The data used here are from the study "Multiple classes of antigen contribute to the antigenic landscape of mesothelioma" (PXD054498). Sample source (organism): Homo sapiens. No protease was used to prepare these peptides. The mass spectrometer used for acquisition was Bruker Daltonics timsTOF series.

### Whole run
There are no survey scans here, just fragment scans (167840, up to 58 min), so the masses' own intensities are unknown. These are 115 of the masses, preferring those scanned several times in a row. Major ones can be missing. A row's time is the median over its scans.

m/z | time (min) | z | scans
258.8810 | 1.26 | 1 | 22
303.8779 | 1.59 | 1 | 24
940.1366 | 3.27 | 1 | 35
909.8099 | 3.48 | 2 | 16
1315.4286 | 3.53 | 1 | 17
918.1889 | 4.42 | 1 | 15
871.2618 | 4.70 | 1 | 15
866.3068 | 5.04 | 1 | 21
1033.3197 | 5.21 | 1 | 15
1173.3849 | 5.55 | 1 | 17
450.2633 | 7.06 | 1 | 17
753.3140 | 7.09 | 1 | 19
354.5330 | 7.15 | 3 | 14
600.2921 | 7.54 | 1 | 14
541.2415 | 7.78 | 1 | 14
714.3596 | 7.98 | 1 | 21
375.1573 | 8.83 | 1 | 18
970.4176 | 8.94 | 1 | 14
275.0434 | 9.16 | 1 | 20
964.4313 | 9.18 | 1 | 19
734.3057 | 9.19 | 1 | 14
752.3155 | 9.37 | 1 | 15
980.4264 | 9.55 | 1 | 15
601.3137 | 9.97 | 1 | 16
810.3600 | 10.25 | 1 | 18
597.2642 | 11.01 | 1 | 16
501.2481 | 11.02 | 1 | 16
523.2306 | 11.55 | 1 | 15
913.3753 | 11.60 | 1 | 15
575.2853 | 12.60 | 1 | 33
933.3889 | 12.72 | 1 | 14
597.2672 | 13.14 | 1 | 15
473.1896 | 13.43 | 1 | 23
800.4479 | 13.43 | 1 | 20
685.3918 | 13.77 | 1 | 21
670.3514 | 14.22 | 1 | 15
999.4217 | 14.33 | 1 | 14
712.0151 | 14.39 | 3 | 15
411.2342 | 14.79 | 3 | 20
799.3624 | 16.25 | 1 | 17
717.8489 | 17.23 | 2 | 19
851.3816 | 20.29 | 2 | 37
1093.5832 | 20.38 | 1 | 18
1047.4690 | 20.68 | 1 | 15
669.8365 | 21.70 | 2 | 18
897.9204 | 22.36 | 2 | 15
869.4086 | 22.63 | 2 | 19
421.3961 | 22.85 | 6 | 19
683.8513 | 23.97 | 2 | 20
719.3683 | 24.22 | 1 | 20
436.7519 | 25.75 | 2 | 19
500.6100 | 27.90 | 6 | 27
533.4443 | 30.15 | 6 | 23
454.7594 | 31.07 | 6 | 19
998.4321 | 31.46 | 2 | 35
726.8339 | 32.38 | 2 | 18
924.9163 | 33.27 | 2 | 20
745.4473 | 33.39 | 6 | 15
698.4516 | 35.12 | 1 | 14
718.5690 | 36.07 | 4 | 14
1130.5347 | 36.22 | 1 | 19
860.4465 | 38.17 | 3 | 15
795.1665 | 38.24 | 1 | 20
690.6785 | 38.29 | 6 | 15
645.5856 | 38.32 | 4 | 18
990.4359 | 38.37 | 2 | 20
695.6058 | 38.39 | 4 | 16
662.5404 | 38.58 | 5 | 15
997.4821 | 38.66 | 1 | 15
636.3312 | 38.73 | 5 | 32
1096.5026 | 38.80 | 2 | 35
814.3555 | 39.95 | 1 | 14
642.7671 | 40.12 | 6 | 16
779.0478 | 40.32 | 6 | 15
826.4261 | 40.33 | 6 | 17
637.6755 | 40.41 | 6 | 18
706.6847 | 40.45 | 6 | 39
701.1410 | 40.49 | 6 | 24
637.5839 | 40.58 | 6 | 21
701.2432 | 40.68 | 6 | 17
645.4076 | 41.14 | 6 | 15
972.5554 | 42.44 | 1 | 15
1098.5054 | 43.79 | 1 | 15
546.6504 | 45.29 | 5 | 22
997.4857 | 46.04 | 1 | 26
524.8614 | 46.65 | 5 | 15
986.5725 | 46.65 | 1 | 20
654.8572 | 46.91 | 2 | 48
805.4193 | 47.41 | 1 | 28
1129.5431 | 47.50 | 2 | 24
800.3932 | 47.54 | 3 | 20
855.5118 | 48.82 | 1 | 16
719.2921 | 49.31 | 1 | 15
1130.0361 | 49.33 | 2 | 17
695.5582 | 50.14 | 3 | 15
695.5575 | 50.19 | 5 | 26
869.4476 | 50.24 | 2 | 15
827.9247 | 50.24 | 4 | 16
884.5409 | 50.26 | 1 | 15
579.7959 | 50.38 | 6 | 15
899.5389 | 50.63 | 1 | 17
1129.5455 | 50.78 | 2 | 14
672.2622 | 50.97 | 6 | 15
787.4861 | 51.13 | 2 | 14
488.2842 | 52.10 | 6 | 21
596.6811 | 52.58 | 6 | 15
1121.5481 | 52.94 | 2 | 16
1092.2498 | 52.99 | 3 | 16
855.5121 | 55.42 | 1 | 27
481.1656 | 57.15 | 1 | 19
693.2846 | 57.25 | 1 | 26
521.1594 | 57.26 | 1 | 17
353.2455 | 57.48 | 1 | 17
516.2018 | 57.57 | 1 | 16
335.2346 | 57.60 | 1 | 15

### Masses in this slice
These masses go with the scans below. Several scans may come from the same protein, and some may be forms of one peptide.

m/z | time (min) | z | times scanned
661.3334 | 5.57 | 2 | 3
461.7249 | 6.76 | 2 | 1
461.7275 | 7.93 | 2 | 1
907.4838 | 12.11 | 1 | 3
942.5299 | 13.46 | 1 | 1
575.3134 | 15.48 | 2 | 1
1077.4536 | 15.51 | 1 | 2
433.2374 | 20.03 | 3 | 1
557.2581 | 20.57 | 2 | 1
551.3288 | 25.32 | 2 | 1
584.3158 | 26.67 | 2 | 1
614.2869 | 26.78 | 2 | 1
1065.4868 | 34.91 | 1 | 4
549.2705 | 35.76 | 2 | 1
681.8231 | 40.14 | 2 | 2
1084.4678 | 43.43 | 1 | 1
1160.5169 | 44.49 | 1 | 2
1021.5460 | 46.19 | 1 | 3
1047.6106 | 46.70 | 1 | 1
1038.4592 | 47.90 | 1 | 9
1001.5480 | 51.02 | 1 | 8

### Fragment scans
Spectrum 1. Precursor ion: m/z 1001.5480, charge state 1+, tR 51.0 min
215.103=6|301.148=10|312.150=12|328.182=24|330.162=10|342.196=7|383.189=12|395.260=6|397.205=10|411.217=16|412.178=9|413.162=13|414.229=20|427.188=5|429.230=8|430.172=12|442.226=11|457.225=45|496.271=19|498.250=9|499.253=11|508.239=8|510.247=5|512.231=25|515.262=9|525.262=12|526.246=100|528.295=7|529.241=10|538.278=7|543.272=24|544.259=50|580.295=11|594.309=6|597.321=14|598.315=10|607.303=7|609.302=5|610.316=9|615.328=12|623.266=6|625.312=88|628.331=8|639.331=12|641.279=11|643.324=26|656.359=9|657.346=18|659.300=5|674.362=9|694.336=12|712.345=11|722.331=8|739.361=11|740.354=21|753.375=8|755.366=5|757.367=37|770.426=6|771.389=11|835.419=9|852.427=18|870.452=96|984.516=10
Peptide call: DVLESVNLL 60%; alternatively DVIESVNLL 35%
Source protein: AP-2 complex subunit mu (AP2M1, Q96CW1) (or a close relative)
Peaks accounted for (best match):
b2	215.103
int. SVN	301.148
int. LES-H2O	312.150
b3	328.182
int. LES	330.162
int. VLE	342.196
int. SVNL	414.229
a4	429.230
b4	457.225
b5-H2O	526.246
y5-NH3	528.295
b5	544.259
a6	615.328
b6-H2O	625.312
b6	643.324
y6-H2O	656.359
y6-NH3	657.346
y6	674.362
b7-H2O	739.361
b7-NH3	740.354
b7	757.367
y7-NH3	770.426
b8-H2O	852.427
b8	870.452
p-NH3	984.516

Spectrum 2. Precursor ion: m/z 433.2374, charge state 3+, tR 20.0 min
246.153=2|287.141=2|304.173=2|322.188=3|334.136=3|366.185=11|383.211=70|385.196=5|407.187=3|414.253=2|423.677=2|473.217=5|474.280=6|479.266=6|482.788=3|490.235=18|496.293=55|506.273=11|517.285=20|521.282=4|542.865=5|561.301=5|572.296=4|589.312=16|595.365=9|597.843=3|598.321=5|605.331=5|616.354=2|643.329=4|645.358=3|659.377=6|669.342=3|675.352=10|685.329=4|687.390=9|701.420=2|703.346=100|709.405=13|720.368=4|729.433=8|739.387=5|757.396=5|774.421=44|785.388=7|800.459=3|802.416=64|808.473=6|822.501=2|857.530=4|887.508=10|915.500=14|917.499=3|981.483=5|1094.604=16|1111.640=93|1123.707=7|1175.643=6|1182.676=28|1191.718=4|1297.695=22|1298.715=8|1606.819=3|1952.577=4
Peptide call: DAFRVNVIHAR 99%
Source protein: AP-2 complex subunit mu (AP2M1, Q96CW1)
Peaks accounted for:
y2	246.153
int. FR	304.173
int. IHA	322.188
b3	334.136
y3-NH3	366.185
y3	383.211
b4-NH3	473.217
y8-NH3 2+	474.280
y4-NH3	479.266
y8 2+	482.788
b4	490.235
y4	496.293
int. FRVN	517.285
b5	589.312
y5	595.365
a6	675.352
b6-H2O	685.329
b6	703.346
y6	709.405
a7	774.421
b7-NH3	785.388
b7	802.416
y7	808.473
a8	887.508
b8	915.500
y9-NH3	1094.604
y9	1111.640
y10	1182.676
p	1297.695
p 13C	1298.715

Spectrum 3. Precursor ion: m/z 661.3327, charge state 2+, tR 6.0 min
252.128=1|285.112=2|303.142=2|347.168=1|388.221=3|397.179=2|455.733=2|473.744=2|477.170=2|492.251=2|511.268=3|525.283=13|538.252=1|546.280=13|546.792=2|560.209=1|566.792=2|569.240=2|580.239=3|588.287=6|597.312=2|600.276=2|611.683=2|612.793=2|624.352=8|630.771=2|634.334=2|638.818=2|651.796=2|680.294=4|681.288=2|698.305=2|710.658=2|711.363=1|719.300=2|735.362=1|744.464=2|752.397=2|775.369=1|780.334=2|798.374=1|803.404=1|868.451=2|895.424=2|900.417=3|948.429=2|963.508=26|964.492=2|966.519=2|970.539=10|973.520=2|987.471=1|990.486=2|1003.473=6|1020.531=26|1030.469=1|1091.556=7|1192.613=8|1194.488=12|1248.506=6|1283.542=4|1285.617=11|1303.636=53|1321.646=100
Peptide call: ETAGPNQVHNVR 99%
Source protein: RAS protein activator like-3 (RASAL3, Q86YV0)
Peaks accounted for:
y3	388.221
int. GPNQ	397.179
y8-NH3 2+	473.744
y4	525.283
y10 2+	546.280
y11-NH3 2+	588.287
y5	624.352
b7-H2O	680.294
b7-NH3	681.288
b7	698.305
y6-NH3	735.362
y6	752.397
b8-NH3	780.334
y8	963.508
y9-NH3	1003.473
y9	1020.531
b10-H2O	1030.469
y10	1091.556
y11	1192.613
p	1321.646

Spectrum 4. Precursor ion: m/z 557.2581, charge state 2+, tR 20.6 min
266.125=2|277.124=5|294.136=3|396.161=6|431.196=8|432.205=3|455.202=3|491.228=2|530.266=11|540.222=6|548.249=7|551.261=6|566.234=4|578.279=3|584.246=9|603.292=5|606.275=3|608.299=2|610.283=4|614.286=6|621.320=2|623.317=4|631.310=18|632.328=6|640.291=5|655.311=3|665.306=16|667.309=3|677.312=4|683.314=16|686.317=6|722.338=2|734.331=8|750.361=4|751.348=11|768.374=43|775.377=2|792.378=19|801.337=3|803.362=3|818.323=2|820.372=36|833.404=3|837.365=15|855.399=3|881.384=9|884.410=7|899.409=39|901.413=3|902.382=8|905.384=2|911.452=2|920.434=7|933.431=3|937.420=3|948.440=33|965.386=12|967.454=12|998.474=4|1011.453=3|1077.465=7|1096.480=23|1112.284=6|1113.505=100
Peptide call: DVMHTVHQF 99%
Source protein: Poly(A)-specific ribonuclease PARN (PARN, O95453)
Peaks accounted for:
int. HQ	266.125
y2-NH3	277.124
y2	294.136
y3	431.196
y3 13C	432.205
y8-NH3 2+	491.228
y4	530.266
p-H2O 2+	548.249
b5-H2O	566.234
b5	584.246
y5-NH3	614.286
y5	631.310
a6	655.311
b6-H2O	665.306
b6	683.314
y6-H2O	750.361
y6-NH3	751.348
y6	768.374
a7	792.378
b7	820.372
y7-H2O	881.384
y7	899.409
a8	920.434
b8	948.440
y8	998.474
p	1113.505

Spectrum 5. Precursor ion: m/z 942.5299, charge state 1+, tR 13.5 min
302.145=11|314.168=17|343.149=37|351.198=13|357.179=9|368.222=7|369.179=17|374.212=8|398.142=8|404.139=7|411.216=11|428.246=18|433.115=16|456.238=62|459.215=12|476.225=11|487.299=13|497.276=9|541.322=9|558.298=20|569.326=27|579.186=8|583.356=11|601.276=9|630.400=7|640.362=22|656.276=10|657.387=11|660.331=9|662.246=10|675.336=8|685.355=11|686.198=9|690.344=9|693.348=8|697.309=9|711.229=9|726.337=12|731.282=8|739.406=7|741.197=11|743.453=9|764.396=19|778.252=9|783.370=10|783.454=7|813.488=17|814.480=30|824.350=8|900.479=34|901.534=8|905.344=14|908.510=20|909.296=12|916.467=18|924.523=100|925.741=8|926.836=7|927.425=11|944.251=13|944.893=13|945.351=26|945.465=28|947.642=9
Peptide call: EAAAIIAQR 98%
Source protein: Drebrin (DBN1, Q16643)
Peaks accounted for:
y3	374.212
a5	428.246
b5	456.238
y4	487.299
b6	569.326
y5-NH3	583.356
b7	640.362
y8	813.488
p-H2O	924.523

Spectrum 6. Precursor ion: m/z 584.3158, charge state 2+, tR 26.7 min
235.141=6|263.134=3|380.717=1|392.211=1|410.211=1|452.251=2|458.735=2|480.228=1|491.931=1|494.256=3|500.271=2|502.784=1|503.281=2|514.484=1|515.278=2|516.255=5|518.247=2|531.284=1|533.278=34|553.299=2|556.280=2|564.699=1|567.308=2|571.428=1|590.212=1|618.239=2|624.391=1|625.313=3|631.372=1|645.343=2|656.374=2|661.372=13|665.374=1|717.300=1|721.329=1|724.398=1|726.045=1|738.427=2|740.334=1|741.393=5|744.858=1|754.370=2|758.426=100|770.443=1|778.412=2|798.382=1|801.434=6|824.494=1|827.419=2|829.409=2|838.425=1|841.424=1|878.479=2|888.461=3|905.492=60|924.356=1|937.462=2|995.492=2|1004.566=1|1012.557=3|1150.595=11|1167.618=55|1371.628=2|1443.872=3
Peptide call: YVFPKPFNR 99%
Source protein: Poly(A)-specific ribonuclease PARN (PARN, O95453)
Peaks accounted for:
a2	235.141
b2	263.134
y8 2+	502.784
y4-NH3	516.255
y4	533.278
y5	661.372
y6-NH3	741.393
y6	758.426
y7-NH3	888.461
y7	905.492
y8	1004.566
p	1167.618

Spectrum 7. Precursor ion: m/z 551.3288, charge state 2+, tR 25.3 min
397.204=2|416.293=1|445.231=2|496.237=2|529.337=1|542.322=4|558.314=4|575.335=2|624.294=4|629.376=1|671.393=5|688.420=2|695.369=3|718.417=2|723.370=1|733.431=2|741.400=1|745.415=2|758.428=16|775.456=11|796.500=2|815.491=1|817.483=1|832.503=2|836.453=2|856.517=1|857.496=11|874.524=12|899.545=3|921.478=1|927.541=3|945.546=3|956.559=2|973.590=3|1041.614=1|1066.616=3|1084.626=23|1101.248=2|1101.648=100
Peptide call: QVVSLIRMR 99%
Source protein: Calpain-1 catalytic subunit (CAPN1, P07384)
Peaks accounted for:
b4-NH3	397.204
y3-NH3	445.231
p-H2O 2+	542.322
y4-NH3	558.314
y4	575.335
y5-NH3	671.393
y5	688.420
y6-NH3	758.428
y6	775.456
b7	796.500
y7-H2O	856.517
y7-NH3	857.496
y7	874.524
a8	899.545
b8	927.541
y8-NH3	956.559
y8	973.590
p	1101.648

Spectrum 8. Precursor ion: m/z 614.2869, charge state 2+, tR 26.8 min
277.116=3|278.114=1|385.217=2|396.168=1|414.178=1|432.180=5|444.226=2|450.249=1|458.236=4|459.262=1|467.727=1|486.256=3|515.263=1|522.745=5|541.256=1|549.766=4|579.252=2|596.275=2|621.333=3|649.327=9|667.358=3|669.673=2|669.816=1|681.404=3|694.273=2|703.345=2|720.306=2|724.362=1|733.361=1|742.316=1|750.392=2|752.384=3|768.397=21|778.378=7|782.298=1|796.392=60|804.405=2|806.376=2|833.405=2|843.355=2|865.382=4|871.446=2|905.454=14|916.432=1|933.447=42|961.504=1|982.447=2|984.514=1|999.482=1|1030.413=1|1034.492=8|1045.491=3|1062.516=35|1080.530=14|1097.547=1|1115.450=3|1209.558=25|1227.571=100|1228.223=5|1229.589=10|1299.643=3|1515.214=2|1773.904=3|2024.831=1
Peptide call: EVRTYFHEF 99%
Source protein: Neurolysin, mitochondrial (NLN, Q9BYT8)
Peaks accounted for:
y2-H2O	277.116
y2-H2O 13C	278.114
b3	385.217
y3-H2O	414.178
y3	432.180
b4	486.256
b8-H2O 2+	522.745
y8-NH3 2+	541.256
y8 2+	549.766
y4	579.252
a5	621.333
b5	649.327
y5	742.316
a6	768.397
b6-H2O	778.378
b6	796.392
y6	843.355
a7	905.454
b7-NH3	916.432
b7	933.447
y7-NH3	982.447
y7	999.482
y8-H2O	1080.530
p	1227.571

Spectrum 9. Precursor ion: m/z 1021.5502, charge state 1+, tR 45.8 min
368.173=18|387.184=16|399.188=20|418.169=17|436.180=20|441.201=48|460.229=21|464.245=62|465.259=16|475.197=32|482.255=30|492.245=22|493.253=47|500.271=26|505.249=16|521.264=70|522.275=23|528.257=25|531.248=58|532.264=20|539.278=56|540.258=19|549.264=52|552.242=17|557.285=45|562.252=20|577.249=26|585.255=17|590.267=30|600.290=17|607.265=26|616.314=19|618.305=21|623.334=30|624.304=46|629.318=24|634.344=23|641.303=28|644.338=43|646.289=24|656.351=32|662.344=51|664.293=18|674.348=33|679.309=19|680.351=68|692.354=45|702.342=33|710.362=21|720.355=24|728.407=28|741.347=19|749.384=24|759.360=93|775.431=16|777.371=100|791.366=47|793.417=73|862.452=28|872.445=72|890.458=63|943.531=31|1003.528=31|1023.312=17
Peptide call: EVIGTGYGIL 99%
Source protein: Protein canopy homolog 3 (CNPY3, Q9BT09)
Peaks accounted for:
y4	465.259
b5-H2O	482.255
b5	500.271
y5	522.275
b6-H2O	539.278
b6	557.285
y6	623.334
y7-H2O	662.344
y7	680.351
a7	692.354
b7-H2O	702.342
b7	720.355
a8	749.384
b8-H2O	759.360
y8-H2O	775.431
b8	777.371
y8	793.417
a9	862.452
b9-H2O	872.445
b9	890.458
p-H2O	1003.528

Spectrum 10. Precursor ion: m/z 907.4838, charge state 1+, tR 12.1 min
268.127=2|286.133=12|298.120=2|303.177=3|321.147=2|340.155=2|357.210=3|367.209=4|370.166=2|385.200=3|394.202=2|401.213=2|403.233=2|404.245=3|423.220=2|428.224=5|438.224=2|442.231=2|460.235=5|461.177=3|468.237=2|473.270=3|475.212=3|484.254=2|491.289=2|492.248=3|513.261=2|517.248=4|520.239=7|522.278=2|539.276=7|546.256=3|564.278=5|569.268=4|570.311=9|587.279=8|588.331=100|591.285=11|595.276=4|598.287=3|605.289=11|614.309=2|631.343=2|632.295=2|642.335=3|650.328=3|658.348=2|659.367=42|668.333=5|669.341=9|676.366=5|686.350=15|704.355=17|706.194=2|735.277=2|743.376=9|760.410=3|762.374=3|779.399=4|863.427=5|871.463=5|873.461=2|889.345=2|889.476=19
Peptide call: FTAPSTVGK 99%
Source protein: Poly(A)-specific ribonuclease PARN (PARN, O95453)
Peaks accounted for:
int. PST-H2O	268.127
int. PST	286.133
int. PSTV	385.200
y4	404.245
int. PSTVG	442.231
y5-H2O	473.270
b6-H2O	587.279
y6	588.331
b6	605.289
y7-NH3	642.335
y7	659.367
a7	676.366
b7-H2O	686.350
b7	704.355
y8	760.410
p-H2O	889.476

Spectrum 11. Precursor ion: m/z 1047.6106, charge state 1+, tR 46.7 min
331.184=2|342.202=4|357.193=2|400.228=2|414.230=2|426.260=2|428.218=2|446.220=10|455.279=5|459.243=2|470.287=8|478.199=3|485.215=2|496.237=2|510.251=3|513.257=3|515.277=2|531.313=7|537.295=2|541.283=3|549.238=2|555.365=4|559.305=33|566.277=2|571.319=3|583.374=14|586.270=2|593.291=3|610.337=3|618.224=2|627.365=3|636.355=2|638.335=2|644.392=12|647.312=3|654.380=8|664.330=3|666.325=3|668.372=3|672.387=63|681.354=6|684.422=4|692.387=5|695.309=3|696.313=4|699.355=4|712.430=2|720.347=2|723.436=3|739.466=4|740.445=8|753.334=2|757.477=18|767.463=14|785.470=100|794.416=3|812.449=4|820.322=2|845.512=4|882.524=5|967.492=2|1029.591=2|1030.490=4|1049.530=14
Peptide call: TTKDIILPF 99%
Source protein: AP-2 complex subunit mu (AP2M1, Q96CW1)
Peaks accounted for:
int. DII	342.202
b4	446.220
int. DIIL	455.279
int. KDII	470.287
a5	531.313
b5	559.305
a6	644.392
b6-H2O	654.380
b6	672.387
a7	757.477
b7-H2O	767.463
b7	785.470
y7	845.512
b8	882.524
p-H2O	1029.591

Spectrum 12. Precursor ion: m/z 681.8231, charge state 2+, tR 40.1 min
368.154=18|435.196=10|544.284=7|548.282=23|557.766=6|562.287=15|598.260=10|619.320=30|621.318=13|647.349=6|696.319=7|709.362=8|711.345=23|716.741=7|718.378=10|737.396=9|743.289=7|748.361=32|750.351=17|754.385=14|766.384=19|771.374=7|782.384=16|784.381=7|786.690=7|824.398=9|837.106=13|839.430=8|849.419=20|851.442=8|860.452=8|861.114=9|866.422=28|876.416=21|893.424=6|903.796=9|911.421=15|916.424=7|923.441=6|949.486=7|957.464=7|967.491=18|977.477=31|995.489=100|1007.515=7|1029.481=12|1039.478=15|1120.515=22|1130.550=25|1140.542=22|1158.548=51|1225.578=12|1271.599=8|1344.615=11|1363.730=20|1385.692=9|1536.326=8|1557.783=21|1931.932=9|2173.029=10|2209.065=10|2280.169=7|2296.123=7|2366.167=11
Peptide call: EIYRFGTQYW 99%
Source protein: Sodium-dependent multivitamin transporter (SLC5A6, Q9Y289)
Peaks accounted for:
y2	368.154
b4-H2O	544.284
b5	709.362
b6	766.384
b7-H2O	849.419
a8	967.491
b8-H2O	977.477
b8	995.489
y8	1120.515
a9	1130.550
b9-H2O	1140.542
b9	1158.548

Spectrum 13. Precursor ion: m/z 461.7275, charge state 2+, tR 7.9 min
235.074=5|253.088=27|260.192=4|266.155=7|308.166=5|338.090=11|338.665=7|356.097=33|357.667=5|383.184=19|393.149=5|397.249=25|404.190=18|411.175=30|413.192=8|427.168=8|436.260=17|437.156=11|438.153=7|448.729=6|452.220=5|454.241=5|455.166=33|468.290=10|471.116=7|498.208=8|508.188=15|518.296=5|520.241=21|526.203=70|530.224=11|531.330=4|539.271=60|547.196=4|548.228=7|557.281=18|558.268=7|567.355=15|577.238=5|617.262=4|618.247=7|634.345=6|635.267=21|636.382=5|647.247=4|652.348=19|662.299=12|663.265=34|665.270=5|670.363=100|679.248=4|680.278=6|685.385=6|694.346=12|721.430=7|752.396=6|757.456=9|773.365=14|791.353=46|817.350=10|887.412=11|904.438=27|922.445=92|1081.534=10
Peptide call: DHCVAHKL 99%
Source protein: Cytochrome b-c1 complex subunit 6-like, mitochondrial (UQCRHL, A0A096LP55) (or a close relative)
Peaks accounted for:
b2-H2O	235.074
b2	253.088
y2	260.192
int. HK	266.155
int. VAH	308.166
b3-H2O	338.090
b3	356.097
y3	397.249
int. HCVA	411.175
a4	427.168
int. VAHK	436.260
b4-H2O	437.156
b4	455.166
y4	468.290
a5	498.208
b5-H2O	508.188
b5	526.203
y5	567.355
a6	635.267
b6	663.265
y6	670.363
b7	791.353
p	922.445

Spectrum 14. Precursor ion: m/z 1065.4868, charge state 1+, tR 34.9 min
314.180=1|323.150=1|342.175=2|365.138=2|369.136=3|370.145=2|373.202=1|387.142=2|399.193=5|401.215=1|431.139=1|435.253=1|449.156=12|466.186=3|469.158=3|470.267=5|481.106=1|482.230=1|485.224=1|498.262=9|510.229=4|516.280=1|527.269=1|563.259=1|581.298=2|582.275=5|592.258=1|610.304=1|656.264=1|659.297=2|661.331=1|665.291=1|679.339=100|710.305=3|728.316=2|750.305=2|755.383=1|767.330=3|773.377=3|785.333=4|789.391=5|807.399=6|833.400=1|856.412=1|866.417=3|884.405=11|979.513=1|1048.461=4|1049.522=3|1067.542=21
Peptide call: EEQPPFGVY 99%
Source protein: Anaphase-promoting complex subunit 2 (ANAPC2, Q9UJX6)
Peaks accounted for:
int. PPF	342.175
b3	387.142
int. PPFG	399.193
int. PFGV	401.215
b4-H2O	466.186
y4	485.224
int. PPFGV	498.262
b5-H2O	563.259
y5	582.275
y6	679.339
b6-H2O	710.305
b6	728.316
b7-H2O	767.330
b7	785.333
y7	807.399
a8	856.412
b8-H2O	866.417
b8	884.405
p-NH3	1048.461

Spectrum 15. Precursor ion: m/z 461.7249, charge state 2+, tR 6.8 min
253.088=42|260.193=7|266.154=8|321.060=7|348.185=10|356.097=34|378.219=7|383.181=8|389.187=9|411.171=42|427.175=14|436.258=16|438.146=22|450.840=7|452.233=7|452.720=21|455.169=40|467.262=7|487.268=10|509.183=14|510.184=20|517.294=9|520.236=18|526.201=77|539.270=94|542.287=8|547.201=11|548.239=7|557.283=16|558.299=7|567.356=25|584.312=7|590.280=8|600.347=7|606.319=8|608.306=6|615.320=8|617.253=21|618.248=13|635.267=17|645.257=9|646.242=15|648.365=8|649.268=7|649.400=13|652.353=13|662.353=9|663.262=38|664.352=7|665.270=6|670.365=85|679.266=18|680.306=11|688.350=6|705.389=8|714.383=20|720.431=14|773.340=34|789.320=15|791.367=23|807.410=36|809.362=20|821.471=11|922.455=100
The same precursor as scan 13. Recurring here: that scan's b3, b4, b5, b6, b7, y2, y5 and y6.
Peptide call: DHCVAHKL 99%
Source protein: Cytochrome b-c1 complex subunit 6-like, mitochondrial (UQCRHL, A0A096LP55) (or a close relative)
Peaks accounted for:
b2	253.088
y2	260.193
b3	356.097
int. HCVA	411.171
a4	427.175
int. VAHK	436.258
p-H2O 2+	452.720
b4	455.169
b5	526.201
y5	567.356
a6	635.267
b6-H2O	645.257
b6	663.262
y6	670.365
b7-H2O	773.340
b7	791.367
y7	807.410
p	922.455

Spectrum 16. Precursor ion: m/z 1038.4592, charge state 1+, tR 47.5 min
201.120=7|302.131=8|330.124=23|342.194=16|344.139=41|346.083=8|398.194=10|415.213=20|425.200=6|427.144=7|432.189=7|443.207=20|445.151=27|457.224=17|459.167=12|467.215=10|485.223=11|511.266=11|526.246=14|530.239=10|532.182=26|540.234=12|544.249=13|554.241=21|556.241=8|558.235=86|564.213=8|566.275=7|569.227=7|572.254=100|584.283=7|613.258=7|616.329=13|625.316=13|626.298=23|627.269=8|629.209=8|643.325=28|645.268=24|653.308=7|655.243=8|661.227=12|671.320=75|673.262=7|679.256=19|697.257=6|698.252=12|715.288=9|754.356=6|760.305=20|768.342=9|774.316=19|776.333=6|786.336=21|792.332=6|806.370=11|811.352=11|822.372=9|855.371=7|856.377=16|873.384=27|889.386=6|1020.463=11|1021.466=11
Peptide call: DIIDDVDSF 99%
Source protein: Phosphoribosyl pyrophosphate synthase-associated protein 2 (PRPSAP2, O60256)
Peaks accounted for:
a2	201.120
int. VDS	302.131
int. DDV	330.124
b3	342.194
int. IDD	344.139
int. IDDV	443.207
int. DDVD	445.151
b4	457.224
y4	467.215
a5	544.249
b5-H2O	554.241
y5-H2O	564.213
b5	572.254
a6	643.325
b6-H2O	653.308
b6	671.320
y6-H2O	679.256
y6	697.257
b7-H2O	768.342
b7	786.336
y7-H2O	792.332
b8-H2O	855.371
b8	873.384
p-H2O	1020.463
p-NH3	1021.466

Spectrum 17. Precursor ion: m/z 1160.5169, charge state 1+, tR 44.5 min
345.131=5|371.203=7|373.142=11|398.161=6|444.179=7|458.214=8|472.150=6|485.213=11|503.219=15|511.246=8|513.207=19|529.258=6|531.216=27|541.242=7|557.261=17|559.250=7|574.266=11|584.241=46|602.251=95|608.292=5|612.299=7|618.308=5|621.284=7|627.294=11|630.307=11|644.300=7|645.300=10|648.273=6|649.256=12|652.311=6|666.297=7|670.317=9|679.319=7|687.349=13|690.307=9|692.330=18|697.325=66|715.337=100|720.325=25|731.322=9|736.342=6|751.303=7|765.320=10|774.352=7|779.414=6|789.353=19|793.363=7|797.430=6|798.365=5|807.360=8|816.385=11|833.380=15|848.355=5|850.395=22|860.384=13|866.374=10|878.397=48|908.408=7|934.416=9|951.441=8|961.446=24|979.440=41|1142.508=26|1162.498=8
Peptide call: SAADWALYTY 99%
Source protein: Drebrin (DBN1, Q16643)
Peaks accounted for:
int. WAL	371.203
int. ADW	373.142
int. AADW	444.179
a5	503.219
b5-H2O	513.207
b5	531.216
b6-H2O	584.241
b6	602.251
y5-H2O	612.299
y5	630.307
a7	687.349
b7-H2O	697.325
b7	715.337
y6-H2O	798.365
y6	816.385
a8	850.395
b8-H2O	860.384
b8	878.397
a9	951.441
b9	979.440
p-H2O	1142.508

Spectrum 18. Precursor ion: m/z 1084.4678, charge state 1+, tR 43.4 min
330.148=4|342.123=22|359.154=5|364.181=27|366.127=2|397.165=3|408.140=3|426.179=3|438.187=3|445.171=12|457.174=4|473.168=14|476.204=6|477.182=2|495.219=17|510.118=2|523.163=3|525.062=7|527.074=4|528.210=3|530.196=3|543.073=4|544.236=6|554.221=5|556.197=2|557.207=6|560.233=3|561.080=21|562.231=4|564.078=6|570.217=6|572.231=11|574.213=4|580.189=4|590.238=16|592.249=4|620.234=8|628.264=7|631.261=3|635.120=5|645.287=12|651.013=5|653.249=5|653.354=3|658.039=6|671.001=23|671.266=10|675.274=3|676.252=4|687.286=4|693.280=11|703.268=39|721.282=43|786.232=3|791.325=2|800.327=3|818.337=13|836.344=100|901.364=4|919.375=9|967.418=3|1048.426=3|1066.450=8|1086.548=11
Peptide call: FTPEDMPTF 99%
Source protein: Zinc finger protein 345 (ZNF345, Q14585)
Peaks accounted for:
int. MPT	330.148
int. PED	342.123
y3	364.181
int. DMPT	445.171
int. PEDM	473.168
y4	495.219
int. PEDMP	570.217
b5-H2O	572.231
b5	590.238
y5-H2O	592.249
int. PEDMPT	671.266
a6	693.280
b6-H2O	703.268
b6	721.282
b7-H2O	800.327
b7	818.337
y7	836.344
b8-H2O	901.364
b8	919.375
p-H2O	1066.450

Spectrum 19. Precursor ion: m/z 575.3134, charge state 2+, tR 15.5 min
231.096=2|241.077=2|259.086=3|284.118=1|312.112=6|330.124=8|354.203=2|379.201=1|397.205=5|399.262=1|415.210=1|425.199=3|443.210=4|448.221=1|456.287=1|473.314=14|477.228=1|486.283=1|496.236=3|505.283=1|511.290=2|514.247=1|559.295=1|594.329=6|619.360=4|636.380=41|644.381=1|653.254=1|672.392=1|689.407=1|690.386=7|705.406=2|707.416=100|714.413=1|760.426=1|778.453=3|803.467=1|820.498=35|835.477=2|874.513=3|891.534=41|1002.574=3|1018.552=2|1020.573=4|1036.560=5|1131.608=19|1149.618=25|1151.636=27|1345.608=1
Peptide call: EEAIAYGRKL 99%
Source protein: Transaldolase (TALDO1, P37837)
Peaks accounted for:
a2	231.096
b2-H2O	241.077
b2	259.086
b3-H2O	312.112
b3	330.124
y6 2+	354.203
y3-NH3	399.262
a4	415.210
b4-H2O	425.199
b4	443.210
int. AYGR	448.221
y4-NH3	456.287
y4	473.314
b5-H2O	496.236
int. YGRK	505.283
b5	514.247
y5-NH3	619.360
y5	636.380
y6-NH3	690.386
y6	707.416
y7-NH3	803.467
y7	820.498
y8-NH3	874.513
y8	891.534
y9-H2O	1002.574
y9	1020.573
p	1149.618

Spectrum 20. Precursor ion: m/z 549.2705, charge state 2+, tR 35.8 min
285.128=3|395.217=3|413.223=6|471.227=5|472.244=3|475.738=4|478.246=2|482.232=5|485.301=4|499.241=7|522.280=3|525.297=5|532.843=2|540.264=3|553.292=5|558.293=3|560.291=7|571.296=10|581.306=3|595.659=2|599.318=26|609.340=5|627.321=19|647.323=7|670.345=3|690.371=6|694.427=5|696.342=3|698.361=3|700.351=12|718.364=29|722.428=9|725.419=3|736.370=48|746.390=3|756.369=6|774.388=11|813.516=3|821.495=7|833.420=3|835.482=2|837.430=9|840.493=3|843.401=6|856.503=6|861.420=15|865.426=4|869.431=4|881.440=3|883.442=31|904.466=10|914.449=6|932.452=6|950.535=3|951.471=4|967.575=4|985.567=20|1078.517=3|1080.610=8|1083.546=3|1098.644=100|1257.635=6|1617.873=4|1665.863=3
Peptide call: DVFHKFSAF 99%
Source protein: Chloride intracellular channel protein 3 (CLIC3, O95833)
Peaks accounted for:
int. FH	285.128
int. FHK	413.223
y4	471.227
p-H2O 2+	540.264
int. FHKF	560.291
y5-H2O	581.306
y5	599.318
b5	627.321
y6-H2O	718.364
y6	736.370
a6	746.390
b6-H2O	756.369
b6	774.388
a7	833.420
b7-H2O	843.401
b7	861.420
y7-H2O	865.426
y7	883.442
a8	904.466
b8-H2O	914.449
b8	932.452

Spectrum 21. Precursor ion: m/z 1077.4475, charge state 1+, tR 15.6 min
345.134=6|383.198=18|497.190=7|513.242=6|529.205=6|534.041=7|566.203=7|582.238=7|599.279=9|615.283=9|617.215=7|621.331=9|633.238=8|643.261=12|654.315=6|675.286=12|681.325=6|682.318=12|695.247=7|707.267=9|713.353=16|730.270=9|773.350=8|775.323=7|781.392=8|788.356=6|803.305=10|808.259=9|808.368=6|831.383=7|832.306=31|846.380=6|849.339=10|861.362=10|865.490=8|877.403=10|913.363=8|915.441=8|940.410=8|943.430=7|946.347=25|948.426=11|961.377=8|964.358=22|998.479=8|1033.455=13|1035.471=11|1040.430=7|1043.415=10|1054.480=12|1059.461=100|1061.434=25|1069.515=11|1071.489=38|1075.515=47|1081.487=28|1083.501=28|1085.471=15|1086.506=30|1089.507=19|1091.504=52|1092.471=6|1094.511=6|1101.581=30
Peptide call: SEFDSEHNL 99%
Source protein: RAS protein activator like-3 (RASAL3, Q86YV0)
Peaks accounted for:
y3	383.198
b5	566.203
y5-NH3	582.238
y5	599.279
b6	695.247
b7	832.306
y7	861.362
b8	946.347

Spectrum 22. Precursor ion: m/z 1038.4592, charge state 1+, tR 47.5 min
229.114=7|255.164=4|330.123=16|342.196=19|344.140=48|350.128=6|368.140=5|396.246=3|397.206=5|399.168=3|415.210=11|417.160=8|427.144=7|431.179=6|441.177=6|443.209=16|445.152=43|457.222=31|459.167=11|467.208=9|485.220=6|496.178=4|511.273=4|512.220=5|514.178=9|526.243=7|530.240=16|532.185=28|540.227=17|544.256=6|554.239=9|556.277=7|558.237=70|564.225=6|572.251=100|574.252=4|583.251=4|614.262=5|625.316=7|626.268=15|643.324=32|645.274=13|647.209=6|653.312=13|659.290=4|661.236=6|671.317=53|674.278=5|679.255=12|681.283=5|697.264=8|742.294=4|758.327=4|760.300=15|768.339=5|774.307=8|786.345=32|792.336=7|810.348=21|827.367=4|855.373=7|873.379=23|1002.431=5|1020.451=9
Same precursor as scan 16 and at about the same time. The peaks in common include that scan's b3, b4, b5, b6, b7, b8, y4 and y6.
Peptide call: DIIDDVDSF 99%
Source protein: Phosphoribosyl pyrophosphate synthase-associated protein 2 (PRPSAP2, O60256)
Peaks accounted for:
b2	229.114
int. DDV	330.123
b3	342.196
int. IDD	344.140
y3-H2O	350.128
y3	368.140
int. DVDS	417.160
int. IDDV	443.209
int. DDVD	445.152
b4	457.222
y4	467.208
a5	544.256
b5-H2O	554.239
y5-H2O	564.225
b5	572.251
a6	643.324
b6-H2O	653.312
b6	671.317
y6-H2O	679.255
y6	697.264
b7-H2O	768.339
b7	786.345
y7-H2O	792.336
y7	810.348
b8-H2O	855.373
b8	873.379
p-H2O	1020.451

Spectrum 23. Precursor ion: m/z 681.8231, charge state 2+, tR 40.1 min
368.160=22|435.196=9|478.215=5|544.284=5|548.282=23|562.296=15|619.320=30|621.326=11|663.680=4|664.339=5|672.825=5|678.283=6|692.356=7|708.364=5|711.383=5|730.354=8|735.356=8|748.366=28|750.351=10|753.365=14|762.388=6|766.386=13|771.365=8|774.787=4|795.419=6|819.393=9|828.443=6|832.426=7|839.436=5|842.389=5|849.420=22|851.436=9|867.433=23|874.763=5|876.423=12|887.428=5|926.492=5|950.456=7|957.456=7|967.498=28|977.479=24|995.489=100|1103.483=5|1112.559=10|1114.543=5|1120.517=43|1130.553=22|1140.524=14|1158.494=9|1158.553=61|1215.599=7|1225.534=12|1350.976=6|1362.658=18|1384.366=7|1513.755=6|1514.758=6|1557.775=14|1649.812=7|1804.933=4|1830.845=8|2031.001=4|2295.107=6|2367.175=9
Same precursor as scan 12 and at about the same time. Recurring here: that scan's b6, b8, b9, y2 and y8.
Peptide call: EIYRFGTQYW 99%
Source protein: Sodium-dependent multivitamin transporter (SLC5A6, Q9Y289)
Peaks accounted for:
y2	368.160
b4-H2O	544.284
b4	562.296
p-H2O 2+	672.825
b6	766.386
a7	839.436
b7-H2O	849.420
b7	867.433
y7	957.456
a8	967.498
b8-H2O	977.479
b8	995.489
y8-NH3	1103.483
y8	1120.517
a9	1130.553
b9	1158.553
y9-H2O	1215.599
p	1362.658

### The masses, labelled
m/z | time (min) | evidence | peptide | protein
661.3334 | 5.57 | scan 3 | ETAGPNQVHNVR | RASAL3
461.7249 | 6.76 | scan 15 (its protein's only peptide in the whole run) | DHCVAHKL | UQCRHL (or a close relative) (rests on one peptide)
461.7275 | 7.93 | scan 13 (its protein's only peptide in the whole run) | DHCVAHKL | UQCRHL (or a close relative) (rests on one peptide)
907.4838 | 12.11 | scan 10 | FTAPSTVGK | PARN
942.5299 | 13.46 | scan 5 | EAAAIIAQR | DBN1
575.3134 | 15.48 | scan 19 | EEAIAYGRKL | TALDO1
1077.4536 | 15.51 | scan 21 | SEFDSEHNL | RASAL3
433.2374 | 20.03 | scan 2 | DAFRVNVIHAR | AP2M1
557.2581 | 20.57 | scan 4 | DVMHTVHQF | PARN
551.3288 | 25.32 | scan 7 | QVVSLIRMR | CAPN1
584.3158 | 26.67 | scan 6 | YVFPKPFNR | PARN
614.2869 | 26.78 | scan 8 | EVRTYFHEF | NLN
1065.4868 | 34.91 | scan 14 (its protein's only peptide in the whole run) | EEQPPFGVY | ANAPC2 (rests on one peptide)
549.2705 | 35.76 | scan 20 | DVFHKFSAF | CLIC3
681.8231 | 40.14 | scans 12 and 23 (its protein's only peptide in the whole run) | EIYRFGTQYW | SLC5A6 (rests on one peptide)
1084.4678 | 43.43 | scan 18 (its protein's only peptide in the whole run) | FTPEDMPTF | ZNF345 (rests on one peptide)
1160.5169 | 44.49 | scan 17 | SAADWALYTY | DBN1
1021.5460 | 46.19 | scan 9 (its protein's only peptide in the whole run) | EVIGTGYGIL | CNPY3 (rests on one peptide)
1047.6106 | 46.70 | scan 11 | TTKDIILPF | AP2M1
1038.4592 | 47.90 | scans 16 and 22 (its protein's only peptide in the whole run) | DIIDDVDSF | PRPSAP2 (rests on one peptide)
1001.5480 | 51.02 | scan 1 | DVLESVNLL (I or L uncertain) | AP2M1 (or a close relative)

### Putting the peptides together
- Scans 1, 2 and 11: 3 peptides of AP-2 complex subunit mu (AP2M1, Q96CW1). These scans cover residues 30-40, 176-184 and 279-287 of its 435 residues. 1 of the peptides could also come from a close relative.
- Scans 3 and 21: 2 peptides of RAS protein activator like-3 (RASAL3, Q86YV0). These scans cover residues 191-202 and 945-953 of its 1011 residues.
- Scans 4, 6 and 10: 3 peptides of Poly(A)-specific ribonuclease PARN (PARN, O95453). These scans cover residues 91-99, 292-300 and 558-566 of its 639 residues.
- Scans 5 and 17: 2 peptides of Drebrin (DBN1, Q16643). These scans cover residues 25-34 and 278-286 of its 649 residues.